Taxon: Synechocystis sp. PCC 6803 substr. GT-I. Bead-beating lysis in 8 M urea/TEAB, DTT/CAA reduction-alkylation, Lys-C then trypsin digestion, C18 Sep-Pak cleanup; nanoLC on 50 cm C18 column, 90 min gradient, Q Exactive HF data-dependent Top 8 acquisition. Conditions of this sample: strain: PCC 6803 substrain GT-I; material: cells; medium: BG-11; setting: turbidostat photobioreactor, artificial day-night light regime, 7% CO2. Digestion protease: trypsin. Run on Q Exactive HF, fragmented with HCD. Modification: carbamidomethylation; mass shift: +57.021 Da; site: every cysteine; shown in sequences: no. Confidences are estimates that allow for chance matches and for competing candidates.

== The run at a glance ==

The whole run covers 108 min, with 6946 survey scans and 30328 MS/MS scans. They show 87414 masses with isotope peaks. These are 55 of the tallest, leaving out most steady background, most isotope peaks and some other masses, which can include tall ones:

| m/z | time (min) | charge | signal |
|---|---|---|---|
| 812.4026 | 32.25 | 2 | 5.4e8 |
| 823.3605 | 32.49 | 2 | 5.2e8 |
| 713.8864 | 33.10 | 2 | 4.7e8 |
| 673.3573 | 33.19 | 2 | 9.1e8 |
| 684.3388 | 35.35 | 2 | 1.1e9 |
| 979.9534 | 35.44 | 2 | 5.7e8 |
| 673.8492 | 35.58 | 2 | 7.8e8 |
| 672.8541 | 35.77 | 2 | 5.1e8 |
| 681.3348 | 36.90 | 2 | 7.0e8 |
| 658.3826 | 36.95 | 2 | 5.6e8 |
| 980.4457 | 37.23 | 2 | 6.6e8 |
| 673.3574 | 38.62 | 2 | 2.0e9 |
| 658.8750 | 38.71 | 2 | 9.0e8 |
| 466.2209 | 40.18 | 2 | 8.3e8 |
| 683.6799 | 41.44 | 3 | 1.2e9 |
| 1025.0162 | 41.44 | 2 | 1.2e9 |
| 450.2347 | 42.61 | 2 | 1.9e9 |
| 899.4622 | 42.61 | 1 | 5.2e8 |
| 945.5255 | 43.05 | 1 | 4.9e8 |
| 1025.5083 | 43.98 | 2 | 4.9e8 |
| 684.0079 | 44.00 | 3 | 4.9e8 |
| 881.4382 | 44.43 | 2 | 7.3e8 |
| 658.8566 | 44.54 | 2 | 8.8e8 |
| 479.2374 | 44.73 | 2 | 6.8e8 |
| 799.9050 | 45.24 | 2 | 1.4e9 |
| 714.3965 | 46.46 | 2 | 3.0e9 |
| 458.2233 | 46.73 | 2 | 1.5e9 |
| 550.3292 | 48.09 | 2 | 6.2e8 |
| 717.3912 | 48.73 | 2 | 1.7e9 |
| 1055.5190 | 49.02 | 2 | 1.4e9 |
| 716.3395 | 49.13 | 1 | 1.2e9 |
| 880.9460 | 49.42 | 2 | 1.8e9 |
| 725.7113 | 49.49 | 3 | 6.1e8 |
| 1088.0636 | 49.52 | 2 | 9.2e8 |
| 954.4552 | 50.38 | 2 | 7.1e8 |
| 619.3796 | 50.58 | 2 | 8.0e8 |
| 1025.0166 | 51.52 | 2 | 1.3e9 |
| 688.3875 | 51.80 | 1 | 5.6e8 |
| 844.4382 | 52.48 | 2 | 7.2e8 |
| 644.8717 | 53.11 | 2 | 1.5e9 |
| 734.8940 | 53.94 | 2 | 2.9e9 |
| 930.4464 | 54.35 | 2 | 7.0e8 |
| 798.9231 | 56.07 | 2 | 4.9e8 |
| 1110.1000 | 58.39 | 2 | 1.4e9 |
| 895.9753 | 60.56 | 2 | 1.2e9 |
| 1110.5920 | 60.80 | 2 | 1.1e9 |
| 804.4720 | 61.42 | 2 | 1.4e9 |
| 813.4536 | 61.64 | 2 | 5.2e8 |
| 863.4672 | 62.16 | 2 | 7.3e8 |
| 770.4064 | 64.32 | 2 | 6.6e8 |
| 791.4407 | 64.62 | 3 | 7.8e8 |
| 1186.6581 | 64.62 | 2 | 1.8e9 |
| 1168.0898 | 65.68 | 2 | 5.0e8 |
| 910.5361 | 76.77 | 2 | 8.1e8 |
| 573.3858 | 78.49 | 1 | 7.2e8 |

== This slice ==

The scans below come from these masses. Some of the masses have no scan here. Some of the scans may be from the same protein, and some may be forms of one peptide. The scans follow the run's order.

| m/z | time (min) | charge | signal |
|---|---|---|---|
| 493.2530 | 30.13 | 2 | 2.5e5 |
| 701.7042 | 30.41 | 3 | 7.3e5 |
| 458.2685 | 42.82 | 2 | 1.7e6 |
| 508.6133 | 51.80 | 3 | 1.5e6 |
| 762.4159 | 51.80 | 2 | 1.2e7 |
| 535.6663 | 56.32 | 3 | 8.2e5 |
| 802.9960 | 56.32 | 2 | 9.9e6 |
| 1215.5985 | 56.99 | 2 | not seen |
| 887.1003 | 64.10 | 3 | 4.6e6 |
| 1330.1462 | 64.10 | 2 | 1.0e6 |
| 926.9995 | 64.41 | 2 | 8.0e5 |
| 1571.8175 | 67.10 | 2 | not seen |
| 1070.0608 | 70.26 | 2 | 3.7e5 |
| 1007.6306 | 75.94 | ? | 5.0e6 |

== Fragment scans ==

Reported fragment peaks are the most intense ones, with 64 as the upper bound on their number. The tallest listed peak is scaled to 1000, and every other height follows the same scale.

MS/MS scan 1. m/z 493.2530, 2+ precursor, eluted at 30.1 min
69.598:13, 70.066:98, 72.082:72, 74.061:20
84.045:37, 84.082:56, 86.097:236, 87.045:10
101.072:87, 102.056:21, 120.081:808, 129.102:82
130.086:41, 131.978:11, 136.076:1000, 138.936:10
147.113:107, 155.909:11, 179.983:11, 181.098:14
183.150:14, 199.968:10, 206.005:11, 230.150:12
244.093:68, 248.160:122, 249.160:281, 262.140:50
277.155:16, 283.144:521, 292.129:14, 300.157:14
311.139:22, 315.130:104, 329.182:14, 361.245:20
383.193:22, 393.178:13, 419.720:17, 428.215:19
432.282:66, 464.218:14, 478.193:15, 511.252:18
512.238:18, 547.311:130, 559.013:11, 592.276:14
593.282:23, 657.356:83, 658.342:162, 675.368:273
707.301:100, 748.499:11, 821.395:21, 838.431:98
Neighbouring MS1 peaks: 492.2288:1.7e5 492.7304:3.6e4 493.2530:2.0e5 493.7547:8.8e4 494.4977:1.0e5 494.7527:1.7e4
Match: FYQDALTK (confidence 99%)
Assignments: 136.076 [imm Y]; 120.081 [imm F]; 283.144 [a2]; 675.368 [y6]; 86.097 [imm L/I]; 658.342 [y6-NH3]; 547.311 [y5]; 248.160 [y2]; 147.113 [y1]; 315.130 [int(QDA)]; 838.431 [y7]; 101.072 [imm Q]; 657.356 [y6-H2O]; 129.102 [y1-H2O]; 244.093 [int(QD)]; 432.282 [y4]; 84.082 [imm K-NH3]; 130.086 [y1-NH3]; 84.045 [imm Q-NH3]; 311.139 [b2]; 361.245 [y3]; 74.061 [imm T]; 428.215 [int(QDAL)]; 419.720 [y7^2]; 478.193 [int(YQDA)]; 292.129 [int(YQ)]; 300.157 [int(DAL)]; 329.182 [y6-H2O^2]; 230.150 [y2-H2O]
Apparently also in the isolation window: YLDGAAMDK, charge 2, m/z 492.23; its peaks: 262.140 [y2]; 277.155 [b2]; 393.178 [y3]; 464.218 [y4]; 592.276 [y6]; 707.301 [y7]

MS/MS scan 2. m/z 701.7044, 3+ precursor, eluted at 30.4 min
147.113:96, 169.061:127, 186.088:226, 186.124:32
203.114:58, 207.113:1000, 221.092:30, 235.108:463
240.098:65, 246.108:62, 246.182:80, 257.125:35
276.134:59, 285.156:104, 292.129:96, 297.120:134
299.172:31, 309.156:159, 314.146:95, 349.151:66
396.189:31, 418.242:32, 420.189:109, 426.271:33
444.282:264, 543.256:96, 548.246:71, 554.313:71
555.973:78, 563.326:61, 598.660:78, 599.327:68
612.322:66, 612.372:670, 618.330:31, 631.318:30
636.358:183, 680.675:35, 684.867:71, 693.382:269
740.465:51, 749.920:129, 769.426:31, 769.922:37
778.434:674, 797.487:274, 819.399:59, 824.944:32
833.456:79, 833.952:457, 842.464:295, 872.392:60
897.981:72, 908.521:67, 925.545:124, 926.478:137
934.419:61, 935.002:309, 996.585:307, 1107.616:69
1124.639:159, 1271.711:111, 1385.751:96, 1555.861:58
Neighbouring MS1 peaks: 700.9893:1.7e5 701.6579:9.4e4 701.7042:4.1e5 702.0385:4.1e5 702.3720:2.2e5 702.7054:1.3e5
Match: AYGQQGLNFQAQGKPAPTVK (confidence 99%)
Assignments: 207.113 [a2]; 778.434 [y15^2]; 612.372 [y6]; 235.108 [b2]; 833.952 [y16-NH3^2]; 935.002 [y18^2]; 996.585 [y10]; 842.464 [y16^2]; 797.487 [y8]; 693.382 [y13^2]; 444.282 [y4]; 186.088 [int(GQ)]; 636.358 [y12^2]; 1124.639 [y11]; 749.920 [y14^2]; 925.545 [y9]; 1271.711 [y12]; 420.189 [b4]; 285.156 [int(GLN)]; 292.129 [b3]; 147.113 [y1]; 1385.751 [y13]; 314.146 [int(GQQ)]; 246.182 [y2]; 833.456 [y16-H2O^2]; 897.981 [y17-NH3^2]; 548.246 [b5]; 554.313 [y11-NH3^2]; 684.867 [y13-NH3^2]; 1107.616 [y11-NH3]; 908.521 [y9-NH3]; 349.151 [int(YGQ)]; 276.134 [int(FQ)]; 1555.861 [y15]; 740.465 [y7]; 769.922 [y15-NH3^2]; 257.125 [int(QQ)]; 426.271 [y4-H2O]; 186.124 [int(GK)]; 769.426 [y15-H2O^2]; 299.172 [int(QGL)]; 221.092 [int(YG)]

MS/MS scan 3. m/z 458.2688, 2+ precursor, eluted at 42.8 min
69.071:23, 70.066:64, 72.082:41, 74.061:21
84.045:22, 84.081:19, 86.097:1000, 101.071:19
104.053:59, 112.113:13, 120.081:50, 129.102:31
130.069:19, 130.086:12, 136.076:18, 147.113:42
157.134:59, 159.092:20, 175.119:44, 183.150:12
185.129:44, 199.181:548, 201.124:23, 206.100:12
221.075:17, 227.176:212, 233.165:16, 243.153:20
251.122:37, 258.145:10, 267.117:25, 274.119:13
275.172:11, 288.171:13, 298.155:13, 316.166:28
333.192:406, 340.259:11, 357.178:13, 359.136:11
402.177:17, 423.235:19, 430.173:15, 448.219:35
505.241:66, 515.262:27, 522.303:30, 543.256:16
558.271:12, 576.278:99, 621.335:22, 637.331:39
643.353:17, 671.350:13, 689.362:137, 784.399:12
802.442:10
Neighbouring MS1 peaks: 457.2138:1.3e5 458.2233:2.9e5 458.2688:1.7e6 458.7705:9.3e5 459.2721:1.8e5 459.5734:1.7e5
Match: IIIAGN(deam)WK (confidence 99%)
Assignments: 86.097 [imm L/I]; 199.181 [a2]; 333.192 [y2]; 227.176 [b2]; 689.362 [y6]; 576.278 [y5]; 505.241 [y4]; 157.134 [int(IA-CO)]; 185.129 [int(IA)]; 147.113 [y1]; 448.219 [y3]; 129.102 [y1-H2O]; 316.166 [y2-NH3]; 159.092 [imm W]; 84.081 [imm K-NH3]; 430.173 [int(AGN(deam)W)]; 357.178 [int(IAGN(deam))]; 130.086 [y1-NH3]; 340.259 [b3]; 359.136 [int(GN(deam)W)]; 802.442 [y7]

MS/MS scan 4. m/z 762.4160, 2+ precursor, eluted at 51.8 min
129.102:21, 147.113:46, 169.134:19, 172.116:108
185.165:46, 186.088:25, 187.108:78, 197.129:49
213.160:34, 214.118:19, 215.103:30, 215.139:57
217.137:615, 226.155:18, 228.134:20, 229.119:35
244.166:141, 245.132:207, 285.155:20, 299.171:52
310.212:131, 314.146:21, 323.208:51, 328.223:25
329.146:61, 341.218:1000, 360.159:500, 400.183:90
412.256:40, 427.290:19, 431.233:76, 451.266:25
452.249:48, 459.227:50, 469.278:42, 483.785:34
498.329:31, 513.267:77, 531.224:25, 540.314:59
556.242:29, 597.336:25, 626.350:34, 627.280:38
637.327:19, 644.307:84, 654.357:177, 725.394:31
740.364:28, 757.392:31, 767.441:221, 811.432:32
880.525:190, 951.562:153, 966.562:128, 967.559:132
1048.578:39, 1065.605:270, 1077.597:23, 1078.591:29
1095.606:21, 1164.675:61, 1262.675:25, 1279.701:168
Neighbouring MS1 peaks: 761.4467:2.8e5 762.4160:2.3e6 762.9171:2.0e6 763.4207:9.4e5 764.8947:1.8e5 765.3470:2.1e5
Match: MIDVNALINAQPPK (confidence 99%)
Assignments: 341.218 [y3]; 217.137 [a2]; 360.159 [b3]; 1065.605 [y10]; 767.441 [y7]; 245.132 [b2]; 880.525 [y8]; 654.357 [y6]; 1279.701 [y12]; 951.562 [y9]; 244.166 [y2]; 400.183 [int(DVNA)]; 644.307 [b6]; 187.108 [int(DV-CO)]; 431.233 [a4]; 329.146 [int(DVN)]; 1164.675 [y11]; 540.314 [y5]; 299.171 [int(NAL)]; 323.208 [y3-H2O]; 459.227 [b4]; 452.249 [y4-NH3]; 147.113 [y1]; 469.278 [y4]; 412.256 [int(NALI)]; 1048.578 [y10-NH3]; 627.280 [b6-NH3]; 229.119 [int(ID)]; 757.392 [b7]; 215.103 [int(DV)]; 556.242 [b5-NH3]; 740.364 [b7-NH3]; 451.266 [y4-H2O]; 186.088 [int(NA)]; 314.146 [int(NAQ)]; 129.102 [y1-H2O]; 228.134 [int(IN)]; 285.155 [int(VNA)]; 637.327 [y6-NH3]; 214.118 [int(VN)]; 226.155 [y2-H2O]

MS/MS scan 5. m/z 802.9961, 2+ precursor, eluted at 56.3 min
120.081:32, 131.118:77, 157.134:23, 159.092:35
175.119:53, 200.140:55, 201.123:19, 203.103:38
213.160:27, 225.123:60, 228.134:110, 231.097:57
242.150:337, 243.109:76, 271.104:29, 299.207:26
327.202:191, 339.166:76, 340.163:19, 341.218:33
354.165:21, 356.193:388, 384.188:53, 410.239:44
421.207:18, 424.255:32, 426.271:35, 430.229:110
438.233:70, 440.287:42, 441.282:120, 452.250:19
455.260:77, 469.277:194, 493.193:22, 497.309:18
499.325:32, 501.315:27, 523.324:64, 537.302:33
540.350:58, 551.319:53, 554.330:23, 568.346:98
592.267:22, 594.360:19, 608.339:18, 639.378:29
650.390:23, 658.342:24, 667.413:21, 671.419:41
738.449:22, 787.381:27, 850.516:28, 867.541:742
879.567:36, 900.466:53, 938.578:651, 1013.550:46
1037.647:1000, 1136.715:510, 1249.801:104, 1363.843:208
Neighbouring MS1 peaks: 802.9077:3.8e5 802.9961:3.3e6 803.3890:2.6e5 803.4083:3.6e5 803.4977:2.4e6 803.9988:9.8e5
Match: LQNLVVAPVGINVLR (confidence 99%)
Assignments: 1037.647 [y10]; 867.541 [y8]; 938.578 [y9]; 1136.715 [y11]; 356.193 [b3]; 242.150 [b2]; 1363.843 [y13]; 469.277 [b4]; 327.202 [int(NLV)]; 441.282 [a4]; 228.134 [int(NL)]; 1249.801 [y12]; 568.346 [b5]; 455.260 [int(QNLV)]; 339.166 [b3-NH3]; 243.109 [int(QN)]; 225.123 [b2-NH3]; 540.350 [a5]; 200.140 [int(NL-CO)]; 551.319 [b5-NH3]; 175.119 [y1]; 440.287 [int(INVL)]; 671.419 [y6]; 426.271 [int(NLVV)]; 850.516 [y8-NH3]; 213.160 [int(LV)]; 501.315 [y4]; 650.390 [b6-NH3]; 738.449 [b7]; 667.413 [b6]; 452.250 [b4-NH3]
Apparently also in the isolation window: TEFDVILEEVPADK, charge 2, m/z 802.91; its peaks: 231.097 [b2]; 430.229 [y4]; 493.193 [b4]; 658.342 [y6]; 787.381 [y7]; 900.466 [y8]; 1013.550 [y9]

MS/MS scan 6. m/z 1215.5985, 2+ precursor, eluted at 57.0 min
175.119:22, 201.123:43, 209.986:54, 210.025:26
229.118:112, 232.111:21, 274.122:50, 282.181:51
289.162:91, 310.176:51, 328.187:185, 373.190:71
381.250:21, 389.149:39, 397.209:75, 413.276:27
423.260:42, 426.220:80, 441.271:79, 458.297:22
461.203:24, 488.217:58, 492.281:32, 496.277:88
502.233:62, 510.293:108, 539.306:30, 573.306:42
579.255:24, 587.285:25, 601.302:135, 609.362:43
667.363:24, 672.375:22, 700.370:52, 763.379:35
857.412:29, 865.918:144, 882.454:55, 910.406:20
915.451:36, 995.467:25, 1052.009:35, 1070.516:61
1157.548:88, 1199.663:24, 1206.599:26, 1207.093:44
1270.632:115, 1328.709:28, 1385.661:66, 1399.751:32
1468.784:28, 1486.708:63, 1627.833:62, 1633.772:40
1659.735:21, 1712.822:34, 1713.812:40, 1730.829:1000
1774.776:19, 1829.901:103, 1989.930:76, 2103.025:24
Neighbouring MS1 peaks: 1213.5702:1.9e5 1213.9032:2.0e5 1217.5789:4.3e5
Match: EVVLCVPFTDLSGMSQQLHGGR (confidence 99%)
Assignments: 1730.829 [y16]; 328.187 [b3]; 865.918 [y16^2]; 601.302 [b5]; 1270.632 [y12]; 229.118 [b2]; 1829.901 [y17]; 289.162 [y3]; 1157.548 [y11]; 426.220 [y4]; 441.271 [b4]; 1989.930 [y18]; 373.190 [int(VLC)]; 1385.661 [y13]; 1486.708 [y14]; 1070.516 [y10]; 882.454 [y8]; 700.370 [b6]; 310.176 [b3-H2O]; 274.122 [int(LC)]; 1207.093 [p-NH3^2]; 201.123 [a2]; 423.260 [b4-H2O]; 573.306 [a5]; 1713.812 [y16-NH3]; 1633.772 [y15]; 915.451 [y17^2]; 1052.009 [y19^2]; 1712.822 [y16-H2O]; 539.306 [y5]; 857.412 [y16-NH3^2]; 413.276 [a4]; 1206.599 [p-H2O^2]; 995.467 [y18^2]; 667.363 [y6]; 2103.025 [y19]; 461.203 [int(PFTD)]; 175.119 [y1]; 672.375 [a6]

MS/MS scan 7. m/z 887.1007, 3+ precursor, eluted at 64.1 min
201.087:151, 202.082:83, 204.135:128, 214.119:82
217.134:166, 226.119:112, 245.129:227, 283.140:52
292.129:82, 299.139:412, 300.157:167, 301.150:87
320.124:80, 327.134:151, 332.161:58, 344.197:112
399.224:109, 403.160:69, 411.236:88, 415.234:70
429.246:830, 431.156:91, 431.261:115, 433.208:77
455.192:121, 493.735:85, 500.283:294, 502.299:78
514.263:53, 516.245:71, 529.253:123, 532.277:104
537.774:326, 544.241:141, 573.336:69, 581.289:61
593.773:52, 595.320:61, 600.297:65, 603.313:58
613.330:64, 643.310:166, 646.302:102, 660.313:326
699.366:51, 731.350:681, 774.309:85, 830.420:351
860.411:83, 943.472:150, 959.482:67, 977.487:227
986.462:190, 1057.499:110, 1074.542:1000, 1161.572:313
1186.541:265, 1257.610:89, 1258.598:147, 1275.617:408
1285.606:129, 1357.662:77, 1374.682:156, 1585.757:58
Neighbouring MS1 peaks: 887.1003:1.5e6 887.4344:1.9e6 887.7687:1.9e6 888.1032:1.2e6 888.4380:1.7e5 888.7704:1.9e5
Match: YYQN(deam)GFIVAEVVNSPFVACAPQGK (confidence 95%)
Assignments: 1074.542 [y10]; 429.246 [y4]; 731.350 [y7]; 299.139 [a2]; 1275.617 [y12]; 830.420 [y8]; 537.774 [y10^2]; 660.313 [y6]; 1161.572 [y11]; 500.283 [y5]; 1186.541 [b10]; 245.129 [int(PF)]; 977.487 [y9]; 986.462 [b8]; 300.157 [int(VAE)]; 217.134 [int(PF-CO)]; 1374.682 [y13]; 327.134 [b2]; 201.087 [int(AE)]; 1258.598 [y12-NH3]; 1285.606 [b11]; 204.135 [y2]; 455.192 [b3]; 344.197 [int(PFV)]; 226.119 [int(PQ)]; 1057.499 [b9]; 399.224 [int(VAEV)]; 646.302 [int(PFVACA)]; 1257.610 [y12-H2O]; 411.236 [y4-H2O]; 301.150 [int(VNS)]; 774.309 [b6]; 202.082 [int(NS)]; 214.119 [int(VN)]; 292.129 [int(YQ)]; 320.124 [int(N(deam)GF)]; 433.208 [int(N(deam)GFI)]; 1357.662 [y13-NH3]; 415.234 [int(PFVA)]; 581.289 [y11^2]; 1585.757 [b14]; 332.161 [int(SPF)]; 283.140 [int(PQG)]

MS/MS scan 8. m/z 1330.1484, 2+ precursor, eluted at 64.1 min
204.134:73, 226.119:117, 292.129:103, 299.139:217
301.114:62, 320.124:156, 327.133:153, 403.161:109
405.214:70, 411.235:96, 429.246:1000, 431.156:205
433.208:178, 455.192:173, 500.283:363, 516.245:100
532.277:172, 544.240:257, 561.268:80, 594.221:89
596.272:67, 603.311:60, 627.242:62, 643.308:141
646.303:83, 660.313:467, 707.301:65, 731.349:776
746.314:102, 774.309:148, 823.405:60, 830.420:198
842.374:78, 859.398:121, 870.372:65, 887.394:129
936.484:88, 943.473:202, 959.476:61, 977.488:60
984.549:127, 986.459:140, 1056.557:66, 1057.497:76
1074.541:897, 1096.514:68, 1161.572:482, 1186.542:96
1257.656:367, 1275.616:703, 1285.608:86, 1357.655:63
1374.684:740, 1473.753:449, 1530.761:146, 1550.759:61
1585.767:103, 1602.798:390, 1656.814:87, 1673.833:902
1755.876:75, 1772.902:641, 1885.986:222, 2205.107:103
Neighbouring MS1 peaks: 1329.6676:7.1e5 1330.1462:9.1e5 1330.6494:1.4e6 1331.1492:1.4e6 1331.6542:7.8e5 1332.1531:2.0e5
The same neutral mass as scan 7, in a different charge state and at about the same time. Shared peaks include that scan's y6, y7, y8, y9, y10, y11, y12 and y13.
Match: YYQN(deam)GFIVAEVVNSPFVACAPQGK (confidence 98%)
Assignments: 429.246 [y4]; 1673.833 [y16]; 1074.541 [y10]; 731.349 [y7]; 1374.684 [y13]; 1275.616 [y12]; 1772.902 [y17]; 1161.572 [y11]; 660.313 [y6]; 1473.753 [y14]; 1602.798 [y15]; 500.283 [y5]; 1885.986 [y18]; 299.139 [a2]; 830.420 [y8]; 433.208 [int(N(deam)GFI)]; 455.192 [b3]; 320.124 [int(N(deam)GF)]; 327.133 [b2]; 774.309 [b6]; 986.459 [b8]; 887.394 [b7]; 859.398 [a7]; 226.119 [int(PQ)]; 2205.107 [y21]; 1585.767 [b14]; 292.129 [int(YQ)]; 746.314 [a6]; 411.235 [y4-H2O]; 1186.542 [b10]; 1656.814 [y16-NH3]; 1285.608 [b11]; 646.303 [int(PFVACA)]; 1057.497 [b9]; 1755.876 [y17-NH3]; 204.134 [y2]; 870.372 [b7-NH3]; 1357.655 [y13-NH3]; 627.242 [b5]; 301.114 [int(QN(deam)G)]; 977.488 [y9]

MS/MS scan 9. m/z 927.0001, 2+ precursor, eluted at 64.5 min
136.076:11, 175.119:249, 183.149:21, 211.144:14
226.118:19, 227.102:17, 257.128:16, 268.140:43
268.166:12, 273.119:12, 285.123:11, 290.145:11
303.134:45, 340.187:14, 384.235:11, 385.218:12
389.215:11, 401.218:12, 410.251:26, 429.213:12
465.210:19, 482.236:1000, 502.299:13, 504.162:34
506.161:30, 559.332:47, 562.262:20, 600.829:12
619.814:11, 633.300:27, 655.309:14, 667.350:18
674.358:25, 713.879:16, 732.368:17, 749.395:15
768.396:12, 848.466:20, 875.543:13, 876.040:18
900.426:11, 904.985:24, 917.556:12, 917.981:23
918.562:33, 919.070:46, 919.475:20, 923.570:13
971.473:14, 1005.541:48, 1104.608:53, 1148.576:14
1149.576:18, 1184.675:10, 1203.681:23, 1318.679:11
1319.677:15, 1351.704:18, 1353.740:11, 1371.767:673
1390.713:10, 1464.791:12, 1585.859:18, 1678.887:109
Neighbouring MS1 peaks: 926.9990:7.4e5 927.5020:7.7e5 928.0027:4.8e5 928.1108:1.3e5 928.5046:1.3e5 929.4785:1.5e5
Match: (pyro)-QRVDPAVVSAMTLIVDR (confidence 99%)
Assignments: 482.236 [b4]; 1371.767 [y13]; 175.119 [y1]; 1678.887 [b16]; 1104.608 [y10]; 1005.541 [y9]; 268.140 [b2]; 633.300 [b6-NH3]; 1203.681 [y11]; 562.262 [b5-NH3]; 848.466 [b8]; 465.210 [b4-NH3]; 1351.704 [b13]; 667.350 [b13-H2O^2]; 1585.859 [y15]; 732.368 [b7-NH3]; 749.395 [b7]; 502.299 [y4]; 273.119 [y2-NH3]; 1464.791 [b14]; 268.166 [int(PAV)]; 290.145 [y2]; 619.814 [b12^2]; 389.215 [y3]

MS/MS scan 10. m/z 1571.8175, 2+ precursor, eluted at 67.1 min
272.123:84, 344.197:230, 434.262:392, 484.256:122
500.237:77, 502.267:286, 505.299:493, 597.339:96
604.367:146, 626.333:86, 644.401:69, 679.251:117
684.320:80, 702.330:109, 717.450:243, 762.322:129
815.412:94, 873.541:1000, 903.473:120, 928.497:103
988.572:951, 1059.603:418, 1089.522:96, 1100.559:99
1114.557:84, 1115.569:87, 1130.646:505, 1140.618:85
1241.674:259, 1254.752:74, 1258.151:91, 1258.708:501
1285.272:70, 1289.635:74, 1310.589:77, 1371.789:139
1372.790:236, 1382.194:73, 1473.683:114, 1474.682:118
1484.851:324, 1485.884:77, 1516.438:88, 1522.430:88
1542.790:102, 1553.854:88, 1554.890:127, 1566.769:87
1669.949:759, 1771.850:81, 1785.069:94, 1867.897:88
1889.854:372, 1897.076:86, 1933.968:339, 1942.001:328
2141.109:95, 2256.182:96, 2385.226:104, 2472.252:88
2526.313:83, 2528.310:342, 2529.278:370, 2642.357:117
Match: GTPVFIGSGADEDNIGQLIQAAN(deam)GVIVASSLK (confidence 99%)
Assignments: 873.541 [y9]; 988.572 [y10]; 1669.949 [y17]; 1130.646 [y12]; 1258.708 [y13]; 505.299 [y5]; 1059.603 [y11]; 434.262 [y4]; 2528.310 [y26]; 1484.851 [y15]; 502.267 [b5]; 1241.674 [y13-NH3]; 717.450 [y7]; 344.197 [int(PVF)]; 604.367 [y6]; 1371.789 [y14]; 484.256 [b5-H2O]; 1474.682 [b15 isotope]; 1473.683 [b15]; 2256.182 [y22]; 597.339 [b6-H2O]; 1867.897 [b19-NH3]; 1897.076 [y19]; 272.123 [int(N(deam)GV)]; 1771.850 [b18]

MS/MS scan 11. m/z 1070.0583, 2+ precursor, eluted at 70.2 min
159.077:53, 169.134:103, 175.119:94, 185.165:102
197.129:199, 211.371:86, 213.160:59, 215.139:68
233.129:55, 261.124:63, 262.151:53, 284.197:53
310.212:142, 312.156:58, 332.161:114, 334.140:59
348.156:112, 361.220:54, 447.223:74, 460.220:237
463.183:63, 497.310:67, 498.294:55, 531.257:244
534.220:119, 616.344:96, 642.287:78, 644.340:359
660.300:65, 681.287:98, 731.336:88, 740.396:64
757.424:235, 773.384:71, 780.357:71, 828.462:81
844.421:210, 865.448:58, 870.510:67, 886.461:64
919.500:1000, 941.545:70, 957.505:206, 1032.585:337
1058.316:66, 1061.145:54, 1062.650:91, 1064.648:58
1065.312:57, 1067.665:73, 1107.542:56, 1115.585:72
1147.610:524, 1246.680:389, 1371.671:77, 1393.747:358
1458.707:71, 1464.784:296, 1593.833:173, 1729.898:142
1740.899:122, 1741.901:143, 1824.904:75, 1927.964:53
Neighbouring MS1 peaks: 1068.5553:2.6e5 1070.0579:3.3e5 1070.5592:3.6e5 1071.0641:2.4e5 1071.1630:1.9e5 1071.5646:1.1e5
Match: IVN(deam)AFEAFVDIPGYAAVVSR (confidence 95%)
Assignments: 919.500 [y9]; 1147.610 [y11]; 1246.680 [y12]; 1393.747 [y13]; 1032.585 [y10]; 1464.784 [y14]; 460.220 [int(PGYAA)]; 1593.833 [y15]; 1741.901 [y16 isotope]; 1740.899 [y16]; 348.156 [int(AFE)]; 185.165 [a2]; 175.119 [y1]; 447.223 [int(EAFV)]; 463.183 [int(N(deam)AFE)]; 334.140 [int(N(deam)AF)]; 213.160 [b2]; 1107.542 [b10]; 361.220 [y3]; 262.151 [y2]

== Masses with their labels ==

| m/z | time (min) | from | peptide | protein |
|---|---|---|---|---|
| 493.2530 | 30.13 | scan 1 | FYQDALTK | Sll0588 protein (Q55862) |
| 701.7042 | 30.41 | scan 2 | AYGQQGLNFQAQGKPAPTVK | Sll0588 protein (Q55862) |
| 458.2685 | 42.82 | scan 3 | IIIAGN(deam)WK | tpiA |
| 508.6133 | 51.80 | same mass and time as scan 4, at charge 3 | MIDVNALINAQPPK | Slr0147 protein (P74446) |
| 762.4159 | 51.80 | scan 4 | MIDVNALINAQPPK | Slr0147 protein (P74446) |
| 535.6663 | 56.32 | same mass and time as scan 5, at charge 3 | LQNLVVAPVGINVLR | btpA |
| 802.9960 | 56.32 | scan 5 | LQNLVVAPVGINVLR | btpA |
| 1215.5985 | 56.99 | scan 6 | EVVLCVPFTDLSGMSQQLHGGR | tpiA |
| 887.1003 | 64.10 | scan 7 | YYQN(deam)GFIVAEVVNSPFVACAPQGK | Slr0147 protein (P74446) |
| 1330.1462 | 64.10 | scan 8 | YYQN(deam)GFIVAEVVNSPFVACAPQGK | Slr0147 protein (P74446) |
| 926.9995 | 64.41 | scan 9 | (pyro)-QRVDPAVVSAMTLIVDR | btpA |
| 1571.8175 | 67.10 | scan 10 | GTPVFIGSGADEDNIGQLIQAAN(deam)GVIVASSLK | btpA |
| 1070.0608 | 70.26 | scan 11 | IVN(deam)AFEAFVDIPGYAAVVSR | site-specific DNA-methyltransferase (adenine-specific) (Q6YRQ9) |
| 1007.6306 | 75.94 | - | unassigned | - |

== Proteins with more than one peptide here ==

- Scans 1 and 2: 2 peptides of Sll0588 protein (sll0588, Q55862). These scans cover residues 65-92 of its 153 residues.
- Scans 3 and 6: 2 peptides of Triosephosphate isomerase (tpiA, Q59994). These scans cover residues 4-11 and 38-59 of its 242 residues.
- Scans 4, 7 and 8: 2 peptides of Slr0147 protein (slr0147, P74446). These scans cover residues 72-85 and 196-219 of its 292 residues.
- Scans 5, 9 and 10: 3 peptides of Photosystem I biogenesis protein BtpA (btpA, P72966). These scans cover residues 67-98 and 210-241 of its 287 residues.